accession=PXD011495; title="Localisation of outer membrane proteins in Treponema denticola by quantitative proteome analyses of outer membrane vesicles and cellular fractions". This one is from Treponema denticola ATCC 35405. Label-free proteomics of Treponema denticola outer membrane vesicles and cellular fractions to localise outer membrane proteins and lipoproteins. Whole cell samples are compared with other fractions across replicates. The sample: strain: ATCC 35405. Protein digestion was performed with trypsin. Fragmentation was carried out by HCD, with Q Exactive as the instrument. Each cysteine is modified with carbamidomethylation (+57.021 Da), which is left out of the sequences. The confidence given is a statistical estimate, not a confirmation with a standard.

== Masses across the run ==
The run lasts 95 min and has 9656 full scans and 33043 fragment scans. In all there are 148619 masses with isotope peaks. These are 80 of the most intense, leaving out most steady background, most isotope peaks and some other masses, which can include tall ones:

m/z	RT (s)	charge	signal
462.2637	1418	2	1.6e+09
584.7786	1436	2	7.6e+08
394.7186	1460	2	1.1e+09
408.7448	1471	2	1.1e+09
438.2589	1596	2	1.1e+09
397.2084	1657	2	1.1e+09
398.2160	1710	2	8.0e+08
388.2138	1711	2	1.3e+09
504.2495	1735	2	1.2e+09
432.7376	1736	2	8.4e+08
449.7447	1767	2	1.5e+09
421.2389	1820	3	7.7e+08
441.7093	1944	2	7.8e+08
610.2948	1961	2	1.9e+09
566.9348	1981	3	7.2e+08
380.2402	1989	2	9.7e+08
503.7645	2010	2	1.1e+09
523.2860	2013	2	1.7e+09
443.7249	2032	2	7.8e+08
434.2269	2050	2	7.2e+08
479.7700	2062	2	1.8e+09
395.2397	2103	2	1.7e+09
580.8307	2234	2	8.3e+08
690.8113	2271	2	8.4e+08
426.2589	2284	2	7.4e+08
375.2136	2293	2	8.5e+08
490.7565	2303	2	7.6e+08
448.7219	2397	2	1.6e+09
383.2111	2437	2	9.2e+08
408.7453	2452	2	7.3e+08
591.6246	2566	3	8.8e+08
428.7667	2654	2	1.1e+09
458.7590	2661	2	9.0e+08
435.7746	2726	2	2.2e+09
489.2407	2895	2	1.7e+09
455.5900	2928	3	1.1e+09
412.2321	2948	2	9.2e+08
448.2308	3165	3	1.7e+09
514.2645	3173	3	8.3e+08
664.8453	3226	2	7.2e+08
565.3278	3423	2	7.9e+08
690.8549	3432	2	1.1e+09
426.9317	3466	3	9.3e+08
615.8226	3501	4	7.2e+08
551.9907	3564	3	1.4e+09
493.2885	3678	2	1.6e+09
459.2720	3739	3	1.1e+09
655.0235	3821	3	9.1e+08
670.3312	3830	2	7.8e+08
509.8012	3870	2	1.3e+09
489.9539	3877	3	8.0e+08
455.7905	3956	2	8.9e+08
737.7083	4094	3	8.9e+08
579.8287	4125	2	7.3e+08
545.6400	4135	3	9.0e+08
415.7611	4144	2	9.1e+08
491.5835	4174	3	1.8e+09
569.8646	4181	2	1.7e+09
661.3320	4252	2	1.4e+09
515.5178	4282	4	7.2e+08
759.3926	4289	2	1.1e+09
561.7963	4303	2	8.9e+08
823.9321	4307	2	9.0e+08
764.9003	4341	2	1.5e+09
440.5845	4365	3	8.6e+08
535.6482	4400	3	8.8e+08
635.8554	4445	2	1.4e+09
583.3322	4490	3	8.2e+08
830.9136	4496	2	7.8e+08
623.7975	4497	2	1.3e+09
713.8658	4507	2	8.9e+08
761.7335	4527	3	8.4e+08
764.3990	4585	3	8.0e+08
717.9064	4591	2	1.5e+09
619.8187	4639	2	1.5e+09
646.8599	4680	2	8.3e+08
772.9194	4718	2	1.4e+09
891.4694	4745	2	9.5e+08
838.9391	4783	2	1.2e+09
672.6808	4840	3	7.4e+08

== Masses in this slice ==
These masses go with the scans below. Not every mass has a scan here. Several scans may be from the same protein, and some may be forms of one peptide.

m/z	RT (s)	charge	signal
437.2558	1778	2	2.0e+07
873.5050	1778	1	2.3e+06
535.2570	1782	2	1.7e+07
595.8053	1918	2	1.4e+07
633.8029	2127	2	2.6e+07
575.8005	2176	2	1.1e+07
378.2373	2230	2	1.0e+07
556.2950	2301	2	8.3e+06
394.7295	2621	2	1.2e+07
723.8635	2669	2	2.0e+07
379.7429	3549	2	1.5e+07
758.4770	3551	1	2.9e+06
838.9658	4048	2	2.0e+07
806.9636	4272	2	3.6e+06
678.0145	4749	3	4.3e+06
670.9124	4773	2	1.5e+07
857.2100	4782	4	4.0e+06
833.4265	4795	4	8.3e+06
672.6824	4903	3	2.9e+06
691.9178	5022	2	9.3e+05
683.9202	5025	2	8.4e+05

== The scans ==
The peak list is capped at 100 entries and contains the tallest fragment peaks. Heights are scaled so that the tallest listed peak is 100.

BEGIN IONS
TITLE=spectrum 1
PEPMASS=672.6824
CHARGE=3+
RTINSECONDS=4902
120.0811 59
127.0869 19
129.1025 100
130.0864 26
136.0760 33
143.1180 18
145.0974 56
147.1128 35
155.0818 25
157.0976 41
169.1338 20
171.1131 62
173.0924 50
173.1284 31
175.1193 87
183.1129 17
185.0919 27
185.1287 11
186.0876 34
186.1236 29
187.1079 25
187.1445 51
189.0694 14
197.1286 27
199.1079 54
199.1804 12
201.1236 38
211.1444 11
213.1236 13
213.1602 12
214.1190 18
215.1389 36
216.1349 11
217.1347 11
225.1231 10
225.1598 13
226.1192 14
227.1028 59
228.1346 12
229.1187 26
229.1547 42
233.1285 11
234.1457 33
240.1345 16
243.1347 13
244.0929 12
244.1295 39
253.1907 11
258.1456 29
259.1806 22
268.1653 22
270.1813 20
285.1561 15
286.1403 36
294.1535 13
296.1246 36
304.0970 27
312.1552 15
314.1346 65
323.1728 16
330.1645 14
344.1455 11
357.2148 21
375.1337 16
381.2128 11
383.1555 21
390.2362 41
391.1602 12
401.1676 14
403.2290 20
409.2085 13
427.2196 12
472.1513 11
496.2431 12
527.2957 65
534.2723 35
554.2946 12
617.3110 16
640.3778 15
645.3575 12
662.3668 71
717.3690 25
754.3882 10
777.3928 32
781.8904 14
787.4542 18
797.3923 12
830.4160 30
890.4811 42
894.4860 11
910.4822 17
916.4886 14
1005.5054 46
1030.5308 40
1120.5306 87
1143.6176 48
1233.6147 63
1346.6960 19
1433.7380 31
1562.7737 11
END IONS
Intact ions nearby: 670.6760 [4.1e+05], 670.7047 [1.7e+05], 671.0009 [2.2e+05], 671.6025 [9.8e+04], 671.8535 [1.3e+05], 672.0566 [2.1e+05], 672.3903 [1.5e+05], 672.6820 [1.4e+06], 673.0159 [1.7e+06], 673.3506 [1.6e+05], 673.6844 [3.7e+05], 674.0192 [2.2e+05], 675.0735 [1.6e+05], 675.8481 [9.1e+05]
Putative peptide: IGVSPESLLDDLDKMLDR (confidence 0.99)
Fragment annotation: 143.12: a2, 171.11: b2, 175.12: y1, 226.12: internal GVS-18, 244.13: internal GVS, 270.18: b3, 296.12: internal SPE-18, 312.16: internal ESL-18, 314.13: internal SPE, 323.17: y5-17^2+, 330.16: internal ESL, 344.15: internal LDD, 357.21: b4, 401.17: internal SPES, 403.23: y3, 427.22: internal PESL, 534.27: y4, 617.31: y10^2+, 662.37: y5, 717.37: y12^2+, 777.39: y6, 781.89: y13^2+, 830.42: y14^2+, 890.48: y7, 1005.51: y8, 1120.53: y9, 1233.61: y10, 1346.70: y11, 1433.74: y12, 1562.77: y13

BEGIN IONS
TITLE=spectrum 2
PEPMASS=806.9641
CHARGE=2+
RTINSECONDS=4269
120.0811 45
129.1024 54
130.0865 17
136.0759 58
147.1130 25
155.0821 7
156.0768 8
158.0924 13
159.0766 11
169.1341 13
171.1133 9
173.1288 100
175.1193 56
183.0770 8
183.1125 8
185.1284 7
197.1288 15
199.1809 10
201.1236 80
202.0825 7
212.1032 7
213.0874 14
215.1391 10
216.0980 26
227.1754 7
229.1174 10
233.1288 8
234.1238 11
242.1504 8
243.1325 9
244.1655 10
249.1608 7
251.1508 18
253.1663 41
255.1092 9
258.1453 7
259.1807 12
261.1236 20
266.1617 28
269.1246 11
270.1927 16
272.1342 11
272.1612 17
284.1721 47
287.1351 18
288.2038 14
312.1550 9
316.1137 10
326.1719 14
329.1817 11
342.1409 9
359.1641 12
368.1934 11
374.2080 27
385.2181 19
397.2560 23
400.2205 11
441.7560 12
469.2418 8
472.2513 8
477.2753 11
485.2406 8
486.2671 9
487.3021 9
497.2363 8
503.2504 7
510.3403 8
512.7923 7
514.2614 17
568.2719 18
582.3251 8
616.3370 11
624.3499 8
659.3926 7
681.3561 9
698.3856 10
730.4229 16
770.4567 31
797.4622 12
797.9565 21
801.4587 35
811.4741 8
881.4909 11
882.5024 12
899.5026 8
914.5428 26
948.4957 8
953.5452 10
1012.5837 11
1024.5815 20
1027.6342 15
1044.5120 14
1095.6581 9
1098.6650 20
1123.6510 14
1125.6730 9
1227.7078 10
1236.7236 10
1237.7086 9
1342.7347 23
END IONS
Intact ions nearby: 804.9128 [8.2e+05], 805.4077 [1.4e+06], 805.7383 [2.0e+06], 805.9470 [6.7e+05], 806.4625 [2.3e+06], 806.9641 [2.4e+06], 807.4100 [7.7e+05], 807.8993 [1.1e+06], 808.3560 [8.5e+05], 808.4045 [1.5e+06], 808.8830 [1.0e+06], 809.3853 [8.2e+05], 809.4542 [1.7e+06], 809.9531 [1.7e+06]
Putative peptide: IRDEALIAAAVLSNR with an M+1 precursor (confidence 0.99)
Fragment annotation: 158.09: y1-17, 175.12: y1, 242.15: internal AAV, 253.17: b2-17, 270.19: b2, 272.13: y2-17, 316.11: internal DEA, 359.16: y3-17, 368.19: b3-17, 385.22: b3, 441.76: b8^2+, 472.25: y4-17, 477.28: b9^2+, 486.27: a4, 497.24: b4-17, 512.79: b10^2+, 514.26: b4, 568.27: b5-17, 681.36: b6-17, 698.39: b6, 730.42: y7, 797.46: precursor-18^2+, 797.96: precursor-17^2+, 801.46: y8, 811.47: b7, 882.50: b8, 914.54: y9, 953.55: b9, 1024.58: b10, 1027.63: y10, 1095.66: a11, 1098.67: y11, 1123.65: b11, 1227.71: y12, 1236.72: b12, 1342.73: y13

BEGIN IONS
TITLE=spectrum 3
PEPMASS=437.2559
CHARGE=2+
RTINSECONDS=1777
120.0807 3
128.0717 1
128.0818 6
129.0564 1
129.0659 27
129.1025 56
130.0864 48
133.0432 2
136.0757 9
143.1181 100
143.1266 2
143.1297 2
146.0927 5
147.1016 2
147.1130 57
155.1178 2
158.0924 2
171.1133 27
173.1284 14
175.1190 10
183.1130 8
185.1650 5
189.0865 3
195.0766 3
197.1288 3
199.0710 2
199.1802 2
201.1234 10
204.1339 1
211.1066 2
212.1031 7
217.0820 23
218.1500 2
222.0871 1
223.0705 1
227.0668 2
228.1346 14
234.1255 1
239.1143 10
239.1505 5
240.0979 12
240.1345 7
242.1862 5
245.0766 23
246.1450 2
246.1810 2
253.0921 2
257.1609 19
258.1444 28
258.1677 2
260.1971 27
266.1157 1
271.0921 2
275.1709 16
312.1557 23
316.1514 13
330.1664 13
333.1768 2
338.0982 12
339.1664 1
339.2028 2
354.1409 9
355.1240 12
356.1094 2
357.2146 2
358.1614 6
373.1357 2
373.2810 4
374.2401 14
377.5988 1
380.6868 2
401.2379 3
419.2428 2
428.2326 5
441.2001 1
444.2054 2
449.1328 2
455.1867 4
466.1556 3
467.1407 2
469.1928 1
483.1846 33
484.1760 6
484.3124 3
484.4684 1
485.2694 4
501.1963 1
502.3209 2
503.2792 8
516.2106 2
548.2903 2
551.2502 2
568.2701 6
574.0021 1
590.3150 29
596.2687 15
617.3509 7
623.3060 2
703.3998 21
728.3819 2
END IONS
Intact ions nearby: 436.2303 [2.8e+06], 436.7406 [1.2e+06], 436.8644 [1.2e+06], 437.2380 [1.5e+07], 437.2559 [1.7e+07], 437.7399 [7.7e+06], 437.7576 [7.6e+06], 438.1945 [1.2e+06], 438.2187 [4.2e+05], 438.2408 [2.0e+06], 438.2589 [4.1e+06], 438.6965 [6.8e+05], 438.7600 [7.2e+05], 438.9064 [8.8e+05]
Putative peptide: AVISEVQK (confidence 0.99)
Fragment annotation: 129.10: y1-18, 130.09: y1-17, 143.12: a2, 147.11: y1, 171.11: b2, 257.16: y2-18, 258.14: y2-17, 275.17: y2, 312.16: internal ISE-18, 316.15: internal SEV, 330.17: internal ISE, 357.21: y3-17, 374.24: y3, 485.27: y4-18, 503.28: y4, 590.32: y5, 703.40: y6

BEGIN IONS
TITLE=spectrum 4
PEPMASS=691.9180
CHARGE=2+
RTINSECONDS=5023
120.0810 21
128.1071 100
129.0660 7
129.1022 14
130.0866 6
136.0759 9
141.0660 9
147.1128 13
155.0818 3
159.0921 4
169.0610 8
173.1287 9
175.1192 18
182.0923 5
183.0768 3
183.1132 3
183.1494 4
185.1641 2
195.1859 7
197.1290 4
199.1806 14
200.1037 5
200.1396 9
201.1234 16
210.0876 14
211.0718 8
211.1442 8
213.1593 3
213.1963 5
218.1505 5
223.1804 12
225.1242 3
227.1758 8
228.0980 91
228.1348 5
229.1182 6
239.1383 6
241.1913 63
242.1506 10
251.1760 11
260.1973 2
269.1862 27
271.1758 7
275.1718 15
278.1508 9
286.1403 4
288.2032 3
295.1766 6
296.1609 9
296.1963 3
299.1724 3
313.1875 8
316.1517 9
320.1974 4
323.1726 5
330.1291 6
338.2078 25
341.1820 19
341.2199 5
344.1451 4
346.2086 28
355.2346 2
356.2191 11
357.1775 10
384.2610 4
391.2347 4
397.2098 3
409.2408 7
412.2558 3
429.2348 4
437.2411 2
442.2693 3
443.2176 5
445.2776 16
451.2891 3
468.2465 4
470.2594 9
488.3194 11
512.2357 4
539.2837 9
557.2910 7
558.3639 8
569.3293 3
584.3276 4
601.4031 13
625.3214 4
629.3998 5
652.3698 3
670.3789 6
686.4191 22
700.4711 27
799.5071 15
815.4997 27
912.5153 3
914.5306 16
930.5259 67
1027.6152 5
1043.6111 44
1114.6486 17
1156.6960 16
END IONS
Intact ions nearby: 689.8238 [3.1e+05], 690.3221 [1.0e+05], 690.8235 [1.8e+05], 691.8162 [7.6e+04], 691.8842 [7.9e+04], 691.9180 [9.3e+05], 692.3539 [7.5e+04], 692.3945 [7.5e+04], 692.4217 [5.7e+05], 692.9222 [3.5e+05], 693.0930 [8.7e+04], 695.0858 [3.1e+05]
Putative peptide: (ac)-LLSLDLGALVAGAK (confidence 0.85)
Fragment annotation: 128.11: a1, 129.10: y1-18, 130.09: y1-17, 147.11: y1, 200.10: internal AGA, 200.14: y2-18, 201.12: y2-17, 218.15: y2, 228.13: internal VAG, 241.19: a2, 242.15: internal LGA, 251.18: b2-18, 269.19: b2, 275.17: y3, 286.14: internal DLG, 299.17: internal VAGA, 316.15: internal SLD, 338.21: b3-18, 341.22: internal GALV, 346.21: y4, 355.23: internal LGAL, 356.22: b3, 357.18: internal DLGA, 429.23: internal LSLD, 445.28: y5, 451.29: b4-18, 558.36: y6, 584.33: b5, 629.40: y7, 686.42: y8, 799.51: y9, 914.53: y10, 1027.62: y11, 1114.65: y12

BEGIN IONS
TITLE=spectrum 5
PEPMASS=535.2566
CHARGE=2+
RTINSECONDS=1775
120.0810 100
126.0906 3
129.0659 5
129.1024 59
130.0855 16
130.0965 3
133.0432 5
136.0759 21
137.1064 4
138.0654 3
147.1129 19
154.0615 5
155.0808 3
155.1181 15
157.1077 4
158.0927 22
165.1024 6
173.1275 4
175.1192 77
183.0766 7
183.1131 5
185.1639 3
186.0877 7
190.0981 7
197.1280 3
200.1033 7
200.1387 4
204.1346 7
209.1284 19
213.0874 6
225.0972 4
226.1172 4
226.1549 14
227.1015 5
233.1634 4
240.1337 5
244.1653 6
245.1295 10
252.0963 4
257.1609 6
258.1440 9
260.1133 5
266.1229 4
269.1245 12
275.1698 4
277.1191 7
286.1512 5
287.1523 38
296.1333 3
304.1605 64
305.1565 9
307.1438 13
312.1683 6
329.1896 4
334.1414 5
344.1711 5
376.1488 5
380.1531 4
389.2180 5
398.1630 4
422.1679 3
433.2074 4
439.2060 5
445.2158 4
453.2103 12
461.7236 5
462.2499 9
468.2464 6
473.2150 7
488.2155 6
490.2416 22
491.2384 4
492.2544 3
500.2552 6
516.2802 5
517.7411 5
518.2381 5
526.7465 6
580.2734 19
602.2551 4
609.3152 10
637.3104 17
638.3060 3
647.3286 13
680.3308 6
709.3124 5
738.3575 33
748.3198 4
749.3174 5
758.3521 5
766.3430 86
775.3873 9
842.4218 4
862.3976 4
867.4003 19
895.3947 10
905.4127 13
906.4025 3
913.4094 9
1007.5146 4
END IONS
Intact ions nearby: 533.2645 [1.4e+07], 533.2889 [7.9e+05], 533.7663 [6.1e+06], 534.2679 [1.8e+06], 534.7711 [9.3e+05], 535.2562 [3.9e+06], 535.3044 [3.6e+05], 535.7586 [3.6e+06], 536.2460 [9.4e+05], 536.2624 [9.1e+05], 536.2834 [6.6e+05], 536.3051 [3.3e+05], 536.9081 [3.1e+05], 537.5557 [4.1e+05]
Putative peptide: FRGEFEER (confidence 0.99)
Fragment annotation: 120.08: immonium F, 157.11: y1-18, 158.09: y1-17, 175.12: y1, 277.12: internal EF, 286.15: y2-18, 287.15: b2-17, 304.16: y2, 334.14: internal GEF, 344.17: b3-17, 433.21: y3, 453.21: y7-17^2+, 461.72: y7^2+, 462.25: a4, 473.22: b4-17, 490.24: b4, 526.75: precursor-17^2+, 580.27: y4, 609.32: a5, 637.31: b5, 709.31: y5, 748.32: y6-18, 867.40: a7, 895.39: b7, 905.41: y7-17

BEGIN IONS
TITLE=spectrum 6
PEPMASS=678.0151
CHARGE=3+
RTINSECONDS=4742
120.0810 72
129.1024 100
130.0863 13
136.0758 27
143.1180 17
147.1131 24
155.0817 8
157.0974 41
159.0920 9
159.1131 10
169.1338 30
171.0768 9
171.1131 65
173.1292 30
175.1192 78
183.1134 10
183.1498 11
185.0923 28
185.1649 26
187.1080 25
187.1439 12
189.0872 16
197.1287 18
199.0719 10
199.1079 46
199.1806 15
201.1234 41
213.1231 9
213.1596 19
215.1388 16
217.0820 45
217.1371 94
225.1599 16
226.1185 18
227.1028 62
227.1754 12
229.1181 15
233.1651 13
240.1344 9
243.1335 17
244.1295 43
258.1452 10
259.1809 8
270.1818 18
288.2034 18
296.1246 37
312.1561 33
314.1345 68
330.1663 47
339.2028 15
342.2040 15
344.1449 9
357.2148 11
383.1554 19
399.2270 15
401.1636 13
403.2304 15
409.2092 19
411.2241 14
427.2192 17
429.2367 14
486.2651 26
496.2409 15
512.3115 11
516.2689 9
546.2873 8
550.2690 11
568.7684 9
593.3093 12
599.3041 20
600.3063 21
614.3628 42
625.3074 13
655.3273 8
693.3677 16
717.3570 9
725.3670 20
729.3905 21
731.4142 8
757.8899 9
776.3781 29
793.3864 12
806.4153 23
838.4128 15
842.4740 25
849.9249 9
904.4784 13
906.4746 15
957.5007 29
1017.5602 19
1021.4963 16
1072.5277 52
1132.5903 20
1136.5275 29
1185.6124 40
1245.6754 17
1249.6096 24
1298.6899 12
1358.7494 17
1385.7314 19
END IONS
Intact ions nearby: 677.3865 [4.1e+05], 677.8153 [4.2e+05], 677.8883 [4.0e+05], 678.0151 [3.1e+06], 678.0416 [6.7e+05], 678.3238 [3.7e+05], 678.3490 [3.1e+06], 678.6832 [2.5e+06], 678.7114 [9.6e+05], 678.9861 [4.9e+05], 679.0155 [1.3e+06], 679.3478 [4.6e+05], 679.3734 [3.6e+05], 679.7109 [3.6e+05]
Relative to scan 1, this peptide measures about 16.00 Da heavier. Recurring here: scan 1's b2, b3, b4, y1 and y3. Moved by the same mass: that scan's y4 to 550.27, y6 to 793.39, y7 to 906.47, y8 to 1021.50, y9 to 1136.53.
Putative peptide: IGVSPESLLDDLDKM(ox)LDR (confidence 0.99)
Fragment annotation: 143.12: a2, 171.11: b2, 175.12: y1, 270.18: b3, 339.20: b4-18, 357.21: b4, 403.23: y3, 486.27: y4-64, 550.27: y4, 568.77: y9^2+, 593.31: y10-64^2+, 614.36: y5-64, 625.31: y10^2+, 693.37: y12-64^2+, 725.37: y12^2+, 729.39: y6-64, 793.39: y6, 806.42: y14-64^2+, 838.41: y14^2+, 842.47: y7-64, 906.47: y7, 957.50: y8-64, 1021.50: y8, 1072.53: y9-64, 1136.53: y9, 1185.61: y10-64, 1249.61: y10, 1298.69: y11-64, 1385.73: y12-64

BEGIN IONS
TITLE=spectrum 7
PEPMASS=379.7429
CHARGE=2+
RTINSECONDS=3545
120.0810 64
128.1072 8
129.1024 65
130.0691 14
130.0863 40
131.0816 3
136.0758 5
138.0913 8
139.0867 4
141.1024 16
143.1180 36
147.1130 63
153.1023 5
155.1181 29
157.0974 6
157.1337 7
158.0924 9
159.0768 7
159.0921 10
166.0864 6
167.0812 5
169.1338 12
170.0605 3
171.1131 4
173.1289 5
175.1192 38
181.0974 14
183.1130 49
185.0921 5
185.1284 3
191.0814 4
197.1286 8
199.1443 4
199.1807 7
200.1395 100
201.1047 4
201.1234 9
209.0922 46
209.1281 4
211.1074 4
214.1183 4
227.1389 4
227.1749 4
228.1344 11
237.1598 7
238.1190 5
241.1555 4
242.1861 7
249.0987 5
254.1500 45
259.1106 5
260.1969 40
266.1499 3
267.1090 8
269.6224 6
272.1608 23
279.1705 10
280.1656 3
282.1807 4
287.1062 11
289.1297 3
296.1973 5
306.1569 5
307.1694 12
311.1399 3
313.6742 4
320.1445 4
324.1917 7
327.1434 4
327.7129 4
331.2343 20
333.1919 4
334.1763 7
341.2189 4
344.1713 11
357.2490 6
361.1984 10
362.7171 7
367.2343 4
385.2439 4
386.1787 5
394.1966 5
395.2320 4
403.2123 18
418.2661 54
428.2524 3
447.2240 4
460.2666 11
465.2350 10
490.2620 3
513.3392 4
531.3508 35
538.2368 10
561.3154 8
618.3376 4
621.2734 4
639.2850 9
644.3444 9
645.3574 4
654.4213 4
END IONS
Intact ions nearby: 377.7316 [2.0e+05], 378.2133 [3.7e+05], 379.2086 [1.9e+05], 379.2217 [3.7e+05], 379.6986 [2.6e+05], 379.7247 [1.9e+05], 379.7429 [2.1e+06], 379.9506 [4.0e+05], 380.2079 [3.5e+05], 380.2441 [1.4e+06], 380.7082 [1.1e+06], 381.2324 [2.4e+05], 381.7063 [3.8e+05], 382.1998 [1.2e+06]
Putative peptide: NLLSALK (confidence 0.98)
Fragment annotation: 129.10: y1-18, 130.09: y1-17, 147.11: y1, 200.14: a2, 201.12: y4-17^2+, 211.11: b2-17, 228.13: b2, 242.19: y2-18, 254.15: internal LSA-18, 260.20: y2, 272.16: internal LSA, 324.19: b3-17, 331.23: y3, 341.22: b3, 385.24: internal LLSA, 418.27: y4, 428.25: b4, 513.34: y5-18, 531.35: y5

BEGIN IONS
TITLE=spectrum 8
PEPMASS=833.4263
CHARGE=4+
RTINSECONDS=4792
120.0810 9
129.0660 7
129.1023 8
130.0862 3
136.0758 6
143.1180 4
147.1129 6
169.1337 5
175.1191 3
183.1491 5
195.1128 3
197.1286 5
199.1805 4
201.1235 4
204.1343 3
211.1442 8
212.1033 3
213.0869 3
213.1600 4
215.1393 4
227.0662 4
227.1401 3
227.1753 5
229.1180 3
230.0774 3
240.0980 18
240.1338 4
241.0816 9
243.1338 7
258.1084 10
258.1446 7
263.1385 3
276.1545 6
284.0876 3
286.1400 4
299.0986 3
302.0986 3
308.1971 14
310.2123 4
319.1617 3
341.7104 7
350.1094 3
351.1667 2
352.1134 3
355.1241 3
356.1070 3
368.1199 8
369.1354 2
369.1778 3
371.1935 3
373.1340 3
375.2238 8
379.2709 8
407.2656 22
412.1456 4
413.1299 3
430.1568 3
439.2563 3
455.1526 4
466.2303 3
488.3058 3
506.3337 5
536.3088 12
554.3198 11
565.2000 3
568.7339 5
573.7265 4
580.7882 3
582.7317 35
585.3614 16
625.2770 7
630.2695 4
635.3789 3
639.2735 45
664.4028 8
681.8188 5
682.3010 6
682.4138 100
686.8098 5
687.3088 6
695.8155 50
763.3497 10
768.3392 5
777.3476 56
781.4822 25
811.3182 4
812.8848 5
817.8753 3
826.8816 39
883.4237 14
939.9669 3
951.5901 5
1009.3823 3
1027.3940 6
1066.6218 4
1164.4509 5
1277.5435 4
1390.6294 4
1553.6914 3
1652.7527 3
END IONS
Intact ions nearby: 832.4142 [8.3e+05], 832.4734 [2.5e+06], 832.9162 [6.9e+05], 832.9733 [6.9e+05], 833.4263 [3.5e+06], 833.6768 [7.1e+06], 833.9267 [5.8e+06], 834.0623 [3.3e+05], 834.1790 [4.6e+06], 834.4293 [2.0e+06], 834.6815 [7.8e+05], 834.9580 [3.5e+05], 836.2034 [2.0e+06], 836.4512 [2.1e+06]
Putative peptide: DDHSQVESEHLLYVLLEQEDGIVPPLVEK (confidence 0.99)
Fragment annotation: 129.10: y1-18, 130.09: y1-17, 136.08: immonium Y, 147.11: y1, 169.13: internal VP-28, 183.15: internal PL-28, 195.11: internal PP, 197.13: internal VP, 199.18: internal LL-28, 201.12: internal VE-28, 211.14: internal PL, 213.16: internal VL, 215.14: internal LE-28, 227.18: internal LL, 229.12: internal VE, 240.10: internal EQ-18, 243.13: internal LE, 258.11: internal EQ, 258.14: y2-18, 263.14: internal YV, 276.15: y2, 284.09: internal EDG-18, 286.14: internal DGI, 302.10: internal EDG, 308.20: internal PPL, 310.21: internal IVP, 341.71: y6^2+, 350.11: b3-18, 355.12: internal QED-18, 368.12: b3, 371.19: internal LEQ, 373.13: internal QED, 375.22: y3, 407.27: internal IVPP, 430.16: internal QEDG, 439.26: internal PLVE, 455.15: b4, 488.31: y4, 536.31: internal PPLVE, 565.20: b5-18, 573.73: b10-18^2+, 582.73: b10^2+, 585.36: y5, 630.27: b11-18^2+, 639.27: b11^2+, 664.40: y6-18, 682.41: y6, 686.81: b12-18^2+, 687.31: b12-17^2+, 695.82: b12^2+, 768.34: b13-18^2+, 777.35: b13^2+, 781.48: y7, 811.32: b7, 817.88: b14-18^2+, 826.88: b14^2+, 883.42: b15^2+, 939.97: b16^2+, 951.59: y9, 1009.38: b9-18, 1027.39: b9, 1066.62: y10, 1164.45: b10, 1277.54: b11, 1390.63: b12, 1553.69: b13, 1652.75: b14

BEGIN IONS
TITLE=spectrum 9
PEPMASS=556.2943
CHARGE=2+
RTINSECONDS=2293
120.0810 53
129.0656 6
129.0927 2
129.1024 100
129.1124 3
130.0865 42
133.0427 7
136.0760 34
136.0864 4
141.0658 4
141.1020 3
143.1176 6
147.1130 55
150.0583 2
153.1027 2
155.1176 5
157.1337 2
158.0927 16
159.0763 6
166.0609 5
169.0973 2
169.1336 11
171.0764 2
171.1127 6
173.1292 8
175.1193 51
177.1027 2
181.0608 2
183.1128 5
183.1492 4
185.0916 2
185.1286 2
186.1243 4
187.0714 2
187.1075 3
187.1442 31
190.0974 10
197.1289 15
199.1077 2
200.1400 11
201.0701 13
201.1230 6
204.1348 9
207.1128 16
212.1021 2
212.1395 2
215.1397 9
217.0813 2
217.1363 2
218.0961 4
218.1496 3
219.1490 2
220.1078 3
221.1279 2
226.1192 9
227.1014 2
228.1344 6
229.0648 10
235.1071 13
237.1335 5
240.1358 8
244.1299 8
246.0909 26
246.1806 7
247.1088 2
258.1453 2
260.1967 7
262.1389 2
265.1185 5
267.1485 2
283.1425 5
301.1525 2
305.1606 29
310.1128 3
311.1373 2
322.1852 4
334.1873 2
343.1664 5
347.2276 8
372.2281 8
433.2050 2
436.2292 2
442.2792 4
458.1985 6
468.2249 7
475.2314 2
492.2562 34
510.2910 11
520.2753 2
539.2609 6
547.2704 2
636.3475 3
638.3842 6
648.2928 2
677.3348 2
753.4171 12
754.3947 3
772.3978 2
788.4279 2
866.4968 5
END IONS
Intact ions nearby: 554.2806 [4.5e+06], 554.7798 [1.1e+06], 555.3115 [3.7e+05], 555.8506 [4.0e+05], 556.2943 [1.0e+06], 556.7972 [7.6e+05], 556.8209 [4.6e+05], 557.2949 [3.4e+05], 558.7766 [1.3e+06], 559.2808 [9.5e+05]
Putative peptide: MNIDKYTVK (confidence 0.99)
Fragment annotation: 129.10: y1-18, 130.09: y1-17, 136.08: immonium Y, 147.11: y1, 218.10: a2, 229.06: b2-17, 246.09: b2, 246.18: y2, 347.23: y3, 510.29: y4, 520.28: internal IDKY, 638.38: y5, 753.42: y6, 866.50: y7

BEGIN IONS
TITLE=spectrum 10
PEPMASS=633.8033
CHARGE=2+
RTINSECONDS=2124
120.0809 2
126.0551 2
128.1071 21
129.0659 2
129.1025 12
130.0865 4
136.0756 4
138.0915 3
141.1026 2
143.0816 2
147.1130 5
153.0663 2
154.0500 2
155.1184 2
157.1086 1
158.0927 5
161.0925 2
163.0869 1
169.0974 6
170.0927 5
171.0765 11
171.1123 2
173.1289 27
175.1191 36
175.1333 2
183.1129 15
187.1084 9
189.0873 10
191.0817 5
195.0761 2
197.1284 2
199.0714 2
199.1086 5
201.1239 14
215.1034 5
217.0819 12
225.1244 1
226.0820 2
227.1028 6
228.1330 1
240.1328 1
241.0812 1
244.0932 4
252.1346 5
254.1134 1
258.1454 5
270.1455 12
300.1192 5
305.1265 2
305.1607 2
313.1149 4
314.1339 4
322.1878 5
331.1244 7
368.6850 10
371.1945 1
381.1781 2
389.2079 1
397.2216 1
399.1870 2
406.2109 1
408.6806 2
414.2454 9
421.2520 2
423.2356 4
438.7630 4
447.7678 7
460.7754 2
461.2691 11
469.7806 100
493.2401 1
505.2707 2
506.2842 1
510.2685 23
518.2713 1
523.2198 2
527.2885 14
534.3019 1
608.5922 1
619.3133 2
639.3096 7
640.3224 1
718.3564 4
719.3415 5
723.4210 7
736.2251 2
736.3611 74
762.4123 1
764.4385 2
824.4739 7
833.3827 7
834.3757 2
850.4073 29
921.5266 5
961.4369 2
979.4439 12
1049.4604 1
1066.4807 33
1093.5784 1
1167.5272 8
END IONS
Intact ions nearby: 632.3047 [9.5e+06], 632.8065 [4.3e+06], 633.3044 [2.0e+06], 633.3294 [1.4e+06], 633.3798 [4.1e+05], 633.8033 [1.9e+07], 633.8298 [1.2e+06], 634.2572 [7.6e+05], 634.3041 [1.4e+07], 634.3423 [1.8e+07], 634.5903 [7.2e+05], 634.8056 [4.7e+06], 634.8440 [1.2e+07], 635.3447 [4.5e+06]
Putative peptide: VTSENPESTFR (confidence 0.99)
Fragment annotation: 120.08: immonium F, 157.11: y1-18, 158.09: y1-17, 161.09: internal TS-28, 171.08: internal TS-18, 173.13: a2, 175.12: y1, 183.11: b2-18, 189.09: internal TS, 199.07: internal SE-18, 199.11: internal PE-28, 201.12: b2, 217.08: internal SE, 226.08: internal EN-18, 227.10: internal PE, 244.09: internal EN, 270.15: b3-18, 305.16: y2-17, 313.11: internal SEN-18, 314.13: internal PES, 322.19: y2, 331.12: internal SEN, 368.69: y6^2+, 399.19: b4-18, 406.21: y3-17, 423.24: y3, 493.24: y4-17, 510.27: y4, 639.31: y5, 718.36: y6-18, 719.34: y6-17, 736.36: y6, 833.38: y7-17, 850.41: y7, 961.44: y8-18, 979.44: y8, 1049.46: y9-17, 1066.48: y9, 1167.53: y10

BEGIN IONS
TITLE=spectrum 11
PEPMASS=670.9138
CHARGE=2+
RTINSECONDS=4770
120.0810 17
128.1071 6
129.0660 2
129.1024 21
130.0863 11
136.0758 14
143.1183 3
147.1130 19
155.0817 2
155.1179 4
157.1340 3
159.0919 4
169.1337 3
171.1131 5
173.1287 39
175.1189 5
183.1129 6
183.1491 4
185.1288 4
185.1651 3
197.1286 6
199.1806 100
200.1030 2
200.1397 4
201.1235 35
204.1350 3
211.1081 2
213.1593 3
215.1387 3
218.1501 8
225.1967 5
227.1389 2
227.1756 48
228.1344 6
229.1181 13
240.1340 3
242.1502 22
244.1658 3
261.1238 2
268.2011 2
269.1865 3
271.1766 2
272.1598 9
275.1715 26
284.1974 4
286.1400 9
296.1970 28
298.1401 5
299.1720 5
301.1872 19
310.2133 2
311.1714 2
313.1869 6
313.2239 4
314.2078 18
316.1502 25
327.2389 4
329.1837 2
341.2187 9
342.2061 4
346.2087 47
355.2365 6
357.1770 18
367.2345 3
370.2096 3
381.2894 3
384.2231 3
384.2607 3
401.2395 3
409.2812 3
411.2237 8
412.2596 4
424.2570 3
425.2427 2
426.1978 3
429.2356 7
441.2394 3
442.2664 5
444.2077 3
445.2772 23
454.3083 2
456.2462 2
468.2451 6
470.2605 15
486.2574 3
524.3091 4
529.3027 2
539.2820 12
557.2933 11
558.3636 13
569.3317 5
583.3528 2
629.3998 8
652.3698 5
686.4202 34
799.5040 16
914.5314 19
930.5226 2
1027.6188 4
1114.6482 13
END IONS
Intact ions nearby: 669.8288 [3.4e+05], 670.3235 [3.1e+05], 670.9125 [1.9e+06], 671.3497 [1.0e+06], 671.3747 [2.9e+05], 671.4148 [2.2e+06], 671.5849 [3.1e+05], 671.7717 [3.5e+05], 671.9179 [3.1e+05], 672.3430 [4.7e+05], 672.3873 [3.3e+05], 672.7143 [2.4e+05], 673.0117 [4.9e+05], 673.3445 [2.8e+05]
Against scan 4, this peptide measures about 42.01 Da lighter. The peaks in common include scan 4's y5, y6, y7, y8, y9, y10, y11 and y12. Shifted by that mass: scan 4's b2 to 227.18, b3 to 314.21.
Putative peptide: LLSLDLGALVAGAK (confidence 0.99)
Fragment annotation: 129.07: internal GA, 129.10: y1-18, 130.09: y1-17, 143.12: internal LG-28, 147.11: y1, 157.13: internal AL-28, 171.11: internal LG, 185.13: internal AL, 185.17: internal LV-28, 199.18: a2, 200.10: internal AGA, 200.14: y2-18, 201.12: y2-17, 213.16: internal LV, 218.15: y2, 227.18: b2, 228.13: internal VAG, 229.12: internal LD, 242.15: internal LGA, 275.17: y3, 284.20: internal ALV, 286.14: internal DLG, 296.20: b3-18, 298.14: internal SLD-18, 299.17: internal VAGA, 314.21: b3, 316.15: internal SLD, 329.18: y4-17, 341.22: internal GALV, 346.21: y4, 355.24: internal LGAL, 357.18: internal DLGA, 409.28: b4-18, 429.24: internal LSLD, 445.28: y5, 524.31: b5-18, 558.36: y6, 629.40: y7, 686.42: y8, 799.50: y9, 914.53: y10, 1027.62: y11, 1114.65: y12

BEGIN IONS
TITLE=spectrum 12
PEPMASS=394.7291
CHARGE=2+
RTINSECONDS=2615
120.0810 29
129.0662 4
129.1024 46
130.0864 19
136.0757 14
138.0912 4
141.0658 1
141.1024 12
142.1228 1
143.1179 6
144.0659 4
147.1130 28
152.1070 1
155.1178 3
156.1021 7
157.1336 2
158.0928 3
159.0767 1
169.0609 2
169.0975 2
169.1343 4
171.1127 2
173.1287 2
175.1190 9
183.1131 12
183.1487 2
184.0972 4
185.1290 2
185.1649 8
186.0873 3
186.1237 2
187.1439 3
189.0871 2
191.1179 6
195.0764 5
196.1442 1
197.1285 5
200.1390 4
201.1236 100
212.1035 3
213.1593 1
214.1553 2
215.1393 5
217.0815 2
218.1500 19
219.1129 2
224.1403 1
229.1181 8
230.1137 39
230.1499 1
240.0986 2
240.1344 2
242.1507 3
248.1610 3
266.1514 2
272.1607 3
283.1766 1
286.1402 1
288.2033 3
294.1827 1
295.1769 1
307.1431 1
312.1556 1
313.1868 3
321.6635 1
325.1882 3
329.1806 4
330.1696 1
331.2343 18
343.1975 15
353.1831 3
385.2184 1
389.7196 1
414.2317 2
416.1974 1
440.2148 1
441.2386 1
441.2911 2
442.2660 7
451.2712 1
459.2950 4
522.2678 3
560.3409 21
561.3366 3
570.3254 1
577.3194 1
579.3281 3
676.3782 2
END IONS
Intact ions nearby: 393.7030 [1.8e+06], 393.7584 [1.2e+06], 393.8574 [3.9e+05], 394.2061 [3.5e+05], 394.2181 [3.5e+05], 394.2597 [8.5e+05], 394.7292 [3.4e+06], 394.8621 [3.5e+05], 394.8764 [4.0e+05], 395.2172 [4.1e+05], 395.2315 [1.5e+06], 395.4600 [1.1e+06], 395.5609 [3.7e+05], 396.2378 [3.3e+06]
Putative peptide: DLTQLAK (confidence 0.80)
Fragment annotation: 129.10: y1-18, 130.09: y1-17, 147.11: y1, 200.14: y2-18, 201.12: a2, 218.15: y2, 229.12: b2, 230.15: y4^2+, 272.16: y5-17^2+, 312.16: b3-18, 313.19: internal QLA, 325.19: internal LTQ-18, 330.17: b3, 331.23: y3, 343.20: internal LTQ, 414.23: internal TQLA, 440.21: b4-18, 442.27: y4-17, 459.30: y4, 560.34: y5

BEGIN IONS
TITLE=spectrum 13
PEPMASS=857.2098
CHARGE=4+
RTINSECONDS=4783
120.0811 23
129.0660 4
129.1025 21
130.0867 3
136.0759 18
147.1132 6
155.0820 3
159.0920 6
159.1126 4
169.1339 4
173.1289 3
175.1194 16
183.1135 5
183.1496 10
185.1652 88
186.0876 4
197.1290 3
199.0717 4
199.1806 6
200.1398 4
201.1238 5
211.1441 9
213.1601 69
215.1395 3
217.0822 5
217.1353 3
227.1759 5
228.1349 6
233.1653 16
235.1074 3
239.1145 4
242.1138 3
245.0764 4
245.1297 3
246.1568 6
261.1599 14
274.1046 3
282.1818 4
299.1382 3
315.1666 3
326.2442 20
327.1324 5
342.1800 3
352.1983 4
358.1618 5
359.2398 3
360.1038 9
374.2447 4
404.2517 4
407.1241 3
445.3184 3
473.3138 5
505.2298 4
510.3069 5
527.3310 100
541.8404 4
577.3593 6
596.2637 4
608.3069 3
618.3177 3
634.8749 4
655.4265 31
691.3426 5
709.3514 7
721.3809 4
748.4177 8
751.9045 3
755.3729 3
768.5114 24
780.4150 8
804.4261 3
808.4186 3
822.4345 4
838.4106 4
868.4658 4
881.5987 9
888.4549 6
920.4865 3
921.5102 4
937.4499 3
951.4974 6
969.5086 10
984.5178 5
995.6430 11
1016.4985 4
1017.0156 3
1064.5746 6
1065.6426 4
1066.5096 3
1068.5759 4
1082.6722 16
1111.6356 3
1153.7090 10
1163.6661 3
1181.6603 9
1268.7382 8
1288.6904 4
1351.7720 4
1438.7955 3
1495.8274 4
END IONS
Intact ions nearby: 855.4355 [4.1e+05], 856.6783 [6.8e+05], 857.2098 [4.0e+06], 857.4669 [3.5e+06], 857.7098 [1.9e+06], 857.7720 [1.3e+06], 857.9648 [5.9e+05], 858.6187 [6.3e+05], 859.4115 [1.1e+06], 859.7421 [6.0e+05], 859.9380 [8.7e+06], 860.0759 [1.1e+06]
Putative peptide: VILFIDELHTLVGAGASEGSM(ox)DASNLLKPALAR with an M+1 precursor (confidence 0.99)
Fragment annotation: 120.08: immonium F, 129.07: internal GA, 175.12: y1, 185.17: a2, 186.09: internal GAG, 197.13: internal TL-18, 199.07: internal SE-18, 199.18: internal IL-28, 200.14: internal NL-28, 213.16: b2, 215.14: internal TL, 217.08: internal SE, 227.18: internal IL, 228.13: internal NL, 233.17: internal LF-28, 239.11: internal HT, 245.08: internal DE, 246.16: y2, 261.16: internal LF, 274.10: internal SEG, 282.18: internal PAL, 315.17: internal SNL, 326.24: b3, 352.20: internal LHT, 358.16: internal IDE, 359.24: y3, 374.24: internal ILF, 407.12: internal GSM(ox)D, 445.32: a4, 473.31: b4, 505.23: internal FIDE, 510.31: y5-17, 527.33: y5, 541.84: y10^2+, 577.36: y11^2+, 634.87: y12^2+, 655.43: y6, 748.42: y15-64^2+, 751.90: y14^2+, 768.51: y7, 780.42: y15^2+, 881.60: y8, 888.45: y17^2+, 995.64: y9, 1065.64: y10-17, 1082.67: y10, 1153.71: y11, 1181.66: b10, 1268.74: y12, 1351.77: y13-64, 1495.83: y15-64

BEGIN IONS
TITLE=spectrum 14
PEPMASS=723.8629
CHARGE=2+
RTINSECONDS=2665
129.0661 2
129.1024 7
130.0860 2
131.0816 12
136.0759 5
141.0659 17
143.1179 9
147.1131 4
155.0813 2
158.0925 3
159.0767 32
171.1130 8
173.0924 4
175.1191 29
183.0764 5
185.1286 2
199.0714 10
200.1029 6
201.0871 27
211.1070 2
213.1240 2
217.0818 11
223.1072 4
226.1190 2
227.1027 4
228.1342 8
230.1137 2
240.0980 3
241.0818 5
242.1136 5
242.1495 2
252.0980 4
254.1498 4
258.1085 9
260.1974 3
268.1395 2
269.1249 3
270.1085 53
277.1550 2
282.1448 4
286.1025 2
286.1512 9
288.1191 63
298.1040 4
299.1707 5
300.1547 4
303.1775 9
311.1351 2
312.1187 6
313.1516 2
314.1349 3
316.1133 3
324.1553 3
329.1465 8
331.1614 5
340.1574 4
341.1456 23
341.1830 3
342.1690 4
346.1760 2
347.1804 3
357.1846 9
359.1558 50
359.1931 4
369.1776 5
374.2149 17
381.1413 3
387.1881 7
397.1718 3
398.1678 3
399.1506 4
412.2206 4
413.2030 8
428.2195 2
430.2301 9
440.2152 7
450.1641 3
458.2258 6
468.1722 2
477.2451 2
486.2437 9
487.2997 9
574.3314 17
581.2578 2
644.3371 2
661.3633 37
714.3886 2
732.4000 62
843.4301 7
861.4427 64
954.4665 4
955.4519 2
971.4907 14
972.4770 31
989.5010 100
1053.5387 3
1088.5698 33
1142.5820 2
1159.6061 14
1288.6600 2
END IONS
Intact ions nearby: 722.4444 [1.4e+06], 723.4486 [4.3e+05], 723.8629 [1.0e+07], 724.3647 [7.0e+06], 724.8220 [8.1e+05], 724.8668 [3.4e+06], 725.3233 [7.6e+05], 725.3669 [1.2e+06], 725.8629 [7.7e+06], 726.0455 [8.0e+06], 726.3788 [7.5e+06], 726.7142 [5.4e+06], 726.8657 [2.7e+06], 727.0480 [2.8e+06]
Putative peptide: ASEAVQEASSLAQR (confidence 0.99)
Fragment annotation: 131.08: a2, 141.07: b2-18, 143.12: internal AV-28, 158.09: y1-17, 159.08: b2, 171.11: internal AV, 173.09: internal EA-28, 175.12: y1, 183.08: internal EA-18, 185.13: internal LA, 199.07: internal SE-18, 200.10: internal AQ, 201.09: internal EA, 217.08: internal SE, 228.13: internal VQ, 230.11: internal QE-28, 240.10: internal QE-18, 258.11: internal QE, 270.11: b3-18, 282.14: internal EAV-18, 286.15: y2-17, 288.12: b3, 299.17: internal AVQ, 300.15: internal EAV, 303.18: y2, 311.14: internal QEA-18, 329.15: internal QEA, 331.16: a4, 341.15: b4-18, 357.18: y3-17, 359.16: b4, 359.19: internal ASSL, 374.21: y3, 387.19: internal SEAV, 430.23: a5, 440.22: b5-18, 458.23: b5, 486.24: y9-18^2+, 487.30: y4, 574.33: y5, 644.34: y6-17, 661.36: y6, 714.39: y7-18, 732.40: y7, 843.43: y8-18, 861.44: y8, 971.49: y9-18, 972.48: y9-17, 989.50: y9, 1088.57: y10, 1142.58: y11-17, 1159.61: y11, 1288.66: y12

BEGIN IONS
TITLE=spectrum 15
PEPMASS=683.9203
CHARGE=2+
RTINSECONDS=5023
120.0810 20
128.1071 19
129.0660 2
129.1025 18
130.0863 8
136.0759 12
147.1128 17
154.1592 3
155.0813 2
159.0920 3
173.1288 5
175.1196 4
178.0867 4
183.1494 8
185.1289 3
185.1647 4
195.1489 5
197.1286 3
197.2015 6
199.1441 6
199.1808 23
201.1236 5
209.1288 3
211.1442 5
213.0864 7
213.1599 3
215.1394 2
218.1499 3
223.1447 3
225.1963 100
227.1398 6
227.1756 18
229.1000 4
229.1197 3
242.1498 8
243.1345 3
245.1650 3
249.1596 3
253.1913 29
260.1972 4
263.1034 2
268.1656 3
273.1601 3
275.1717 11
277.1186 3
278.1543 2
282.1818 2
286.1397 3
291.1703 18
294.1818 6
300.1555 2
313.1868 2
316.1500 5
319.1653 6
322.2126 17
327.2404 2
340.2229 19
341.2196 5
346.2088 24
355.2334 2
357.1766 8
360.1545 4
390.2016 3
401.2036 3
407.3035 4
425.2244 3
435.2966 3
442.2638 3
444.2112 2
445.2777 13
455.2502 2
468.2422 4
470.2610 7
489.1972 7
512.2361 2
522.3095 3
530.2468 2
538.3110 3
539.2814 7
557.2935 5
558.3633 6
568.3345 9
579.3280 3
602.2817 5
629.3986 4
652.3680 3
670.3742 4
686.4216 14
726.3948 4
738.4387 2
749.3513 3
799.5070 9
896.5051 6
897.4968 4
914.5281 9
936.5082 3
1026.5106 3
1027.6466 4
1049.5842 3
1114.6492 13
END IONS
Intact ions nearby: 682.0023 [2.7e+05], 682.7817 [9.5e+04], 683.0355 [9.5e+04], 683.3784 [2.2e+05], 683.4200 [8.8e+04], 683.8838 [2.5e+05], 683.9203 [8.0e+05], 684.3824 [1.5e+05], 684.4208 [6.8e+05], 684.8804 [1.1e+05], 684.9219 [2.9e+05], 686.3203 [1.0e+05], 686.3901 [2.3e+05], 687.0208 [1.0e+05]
Relative to scan 11, this peptide measures about 26.01 Da heavier. The peaks in common include scan 11's y4, y5, y6, y7, y8, y9, y10 and y12. Shifted by that mass: scan 11's b2 to 253.19, b3 to 340.22.
Putative peptide: (+26)-LLSLDLGALVAGAK (confidence 0.90)
Fragment annotation: 129.07: internal GA, 129.10: y1-18, 130.09: y1-17, 147.11: y1, 185.13: internal AL, 185.16: internal LV-28, 201.12: y2-17, 213.16: internal LV, 218.15: y2, 225.20: a2, 229.12: internal LD, 242.15: internal LGA, 253.19: b2, 275.17: y3, 286.14: internal DLG, 316.15: internal SLD, 322.21: b3-18, 340.22: b3, 341.22: internal GALV, 346.21: y4, 355.23: internal LGAL, 357.18: internal DLGA, 435.30: b4-18, 445.28: y5, 558.36: y6, 568.33: b5, 629.40: y7, 686.42: y8, 738.44: b7, 799.51: y9, 897.50: y10-17, 914.53: y10, 1114.65: y12

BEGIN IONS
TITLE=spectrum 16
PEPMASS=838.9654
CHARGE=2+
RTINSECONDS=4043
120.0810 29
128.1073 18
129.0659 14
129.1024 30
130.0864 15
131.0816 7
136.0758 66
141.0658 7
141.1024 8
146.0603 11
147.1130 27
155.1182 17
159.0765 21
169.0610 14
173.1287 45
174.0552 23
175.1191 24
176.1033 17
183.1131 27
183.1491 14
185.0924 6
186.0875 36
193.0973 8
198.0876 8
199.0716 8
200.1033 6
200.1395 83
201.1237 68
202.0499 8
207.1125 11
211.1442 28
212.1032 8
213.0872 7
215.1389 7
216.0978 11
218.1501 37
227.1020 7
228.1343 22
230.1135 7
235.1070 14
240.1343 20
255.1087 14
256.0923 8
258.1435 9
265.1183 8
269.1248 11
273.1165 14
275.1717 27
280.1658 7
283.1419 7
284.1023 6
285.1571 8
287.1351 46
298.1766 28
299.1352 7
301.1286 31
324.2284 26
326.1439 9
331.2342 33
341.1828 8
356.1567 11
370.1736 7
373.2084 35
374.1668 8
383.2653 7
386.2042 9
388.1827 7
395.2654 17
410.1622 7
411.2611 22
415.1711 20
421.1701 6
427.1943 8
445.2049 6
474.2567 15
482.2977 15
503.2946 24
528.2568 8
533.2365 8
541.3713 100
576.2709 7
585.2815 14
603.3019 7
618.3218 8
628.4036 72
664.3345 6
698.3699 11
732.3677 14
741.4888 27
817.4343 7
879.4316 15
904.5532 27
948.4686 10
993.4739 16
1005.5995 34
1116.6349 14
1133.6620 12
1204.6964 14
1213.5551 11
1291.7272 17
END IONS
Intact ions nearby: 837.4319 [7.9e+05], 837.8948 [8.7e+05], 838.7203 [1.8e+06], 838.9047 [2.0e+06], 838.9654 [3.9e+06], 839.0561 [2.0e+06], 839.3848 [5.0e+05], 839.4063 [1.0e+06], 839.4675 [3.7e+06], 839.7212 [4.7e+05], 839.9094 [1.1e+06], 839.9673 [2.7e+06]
Putative peptide: VTGQSAQTYISPLLAK (confidence 0.99)
Fragment annotation: 129.10: y1-18, 130.09: y1-17, 136.08: immonium Y, 147.11: y1, 173.13: a2, 183.11: b2-18, 200.14: y2-18, 201.12: b2, 218.15: y2, 240.13: b3-18, 258.14: b3, 269.12: internal TGQ-18, 280.17: internal ISP-18, 287.14: internal TGQ, 298.18: internal ISP, 324.23: internal PLL, 331.23: y3, 374.17: internal TGQS, 386.20: b4, 388.18: internal SAQT, 395.27: internal PLLA, 411.26: internal ISPL, 541.37: y5, 628.40: y6, 741.49: y7, 904.55: y8, 1005.60: y9, 1116.63: y10-17, 1133.66: y10, 1204.70: y11, 1291.73: y12

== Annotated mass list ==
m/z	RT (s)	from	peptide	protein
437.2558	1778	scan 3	AVISEVQK	clpB
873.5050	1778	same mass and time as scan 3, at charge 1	AVISEVQK	clpB
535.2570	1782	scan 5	FRGEFEER	clpB
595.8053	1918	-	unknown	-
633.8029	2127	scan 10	VTSENPESTFR	clpB
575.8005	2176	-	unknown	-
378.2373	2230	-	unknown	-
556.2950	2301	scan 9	MNIDKYTVK	clpB
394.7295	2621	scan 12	DLTQLAK (uncertain)	clpB, if the peptide is right
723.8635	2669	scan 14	ASEAVQEASSLAQR	clpB
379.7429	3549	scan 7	NLLSALK	clpB
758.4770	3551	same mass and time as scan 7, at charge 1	NLLSALK	clpB
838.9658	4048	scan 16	VTGQSAQTYISPLLAK	clpB
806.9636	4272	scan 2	IRDEALIAAAVLSNR with an M+1 precursor	clpB
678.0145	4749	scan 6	IGVSPESLLDDLDKM(ox)LDR	clpB
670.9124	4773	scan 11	LLSLDLGALVAGAK	clpB
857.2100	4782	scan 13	VILFIDELHTLVGAGASEGSM(ox)DASNLLKPALAR with an M+1 precursor	clpB
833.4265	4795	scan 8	DDHSQVESEHLLYVLLEQEDGIVPPLVEK	clpB
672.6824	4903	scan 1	IGVSPESLLDDLDKMLDR	clpB
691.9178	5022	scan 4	(ac)-LLSLDLGALVAGAK	clpB
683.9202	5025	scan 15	(+26)-LLSLDLGALVAGAK	clpB

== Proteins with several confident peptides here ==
- Scans 1, 2, 3, 4, 5, 6, 7, 8, 9, 10, 11, 13, 14, 15 and 16: 12 peptides of Chaperone protein ClpB (clpB, Q73K92). These scans cover residues 1-70, 74-89, 135-141, 149-159, 237-258, 261-268, 273-305 and 365-379 of its 859 residues. Scan 12 may belong here too.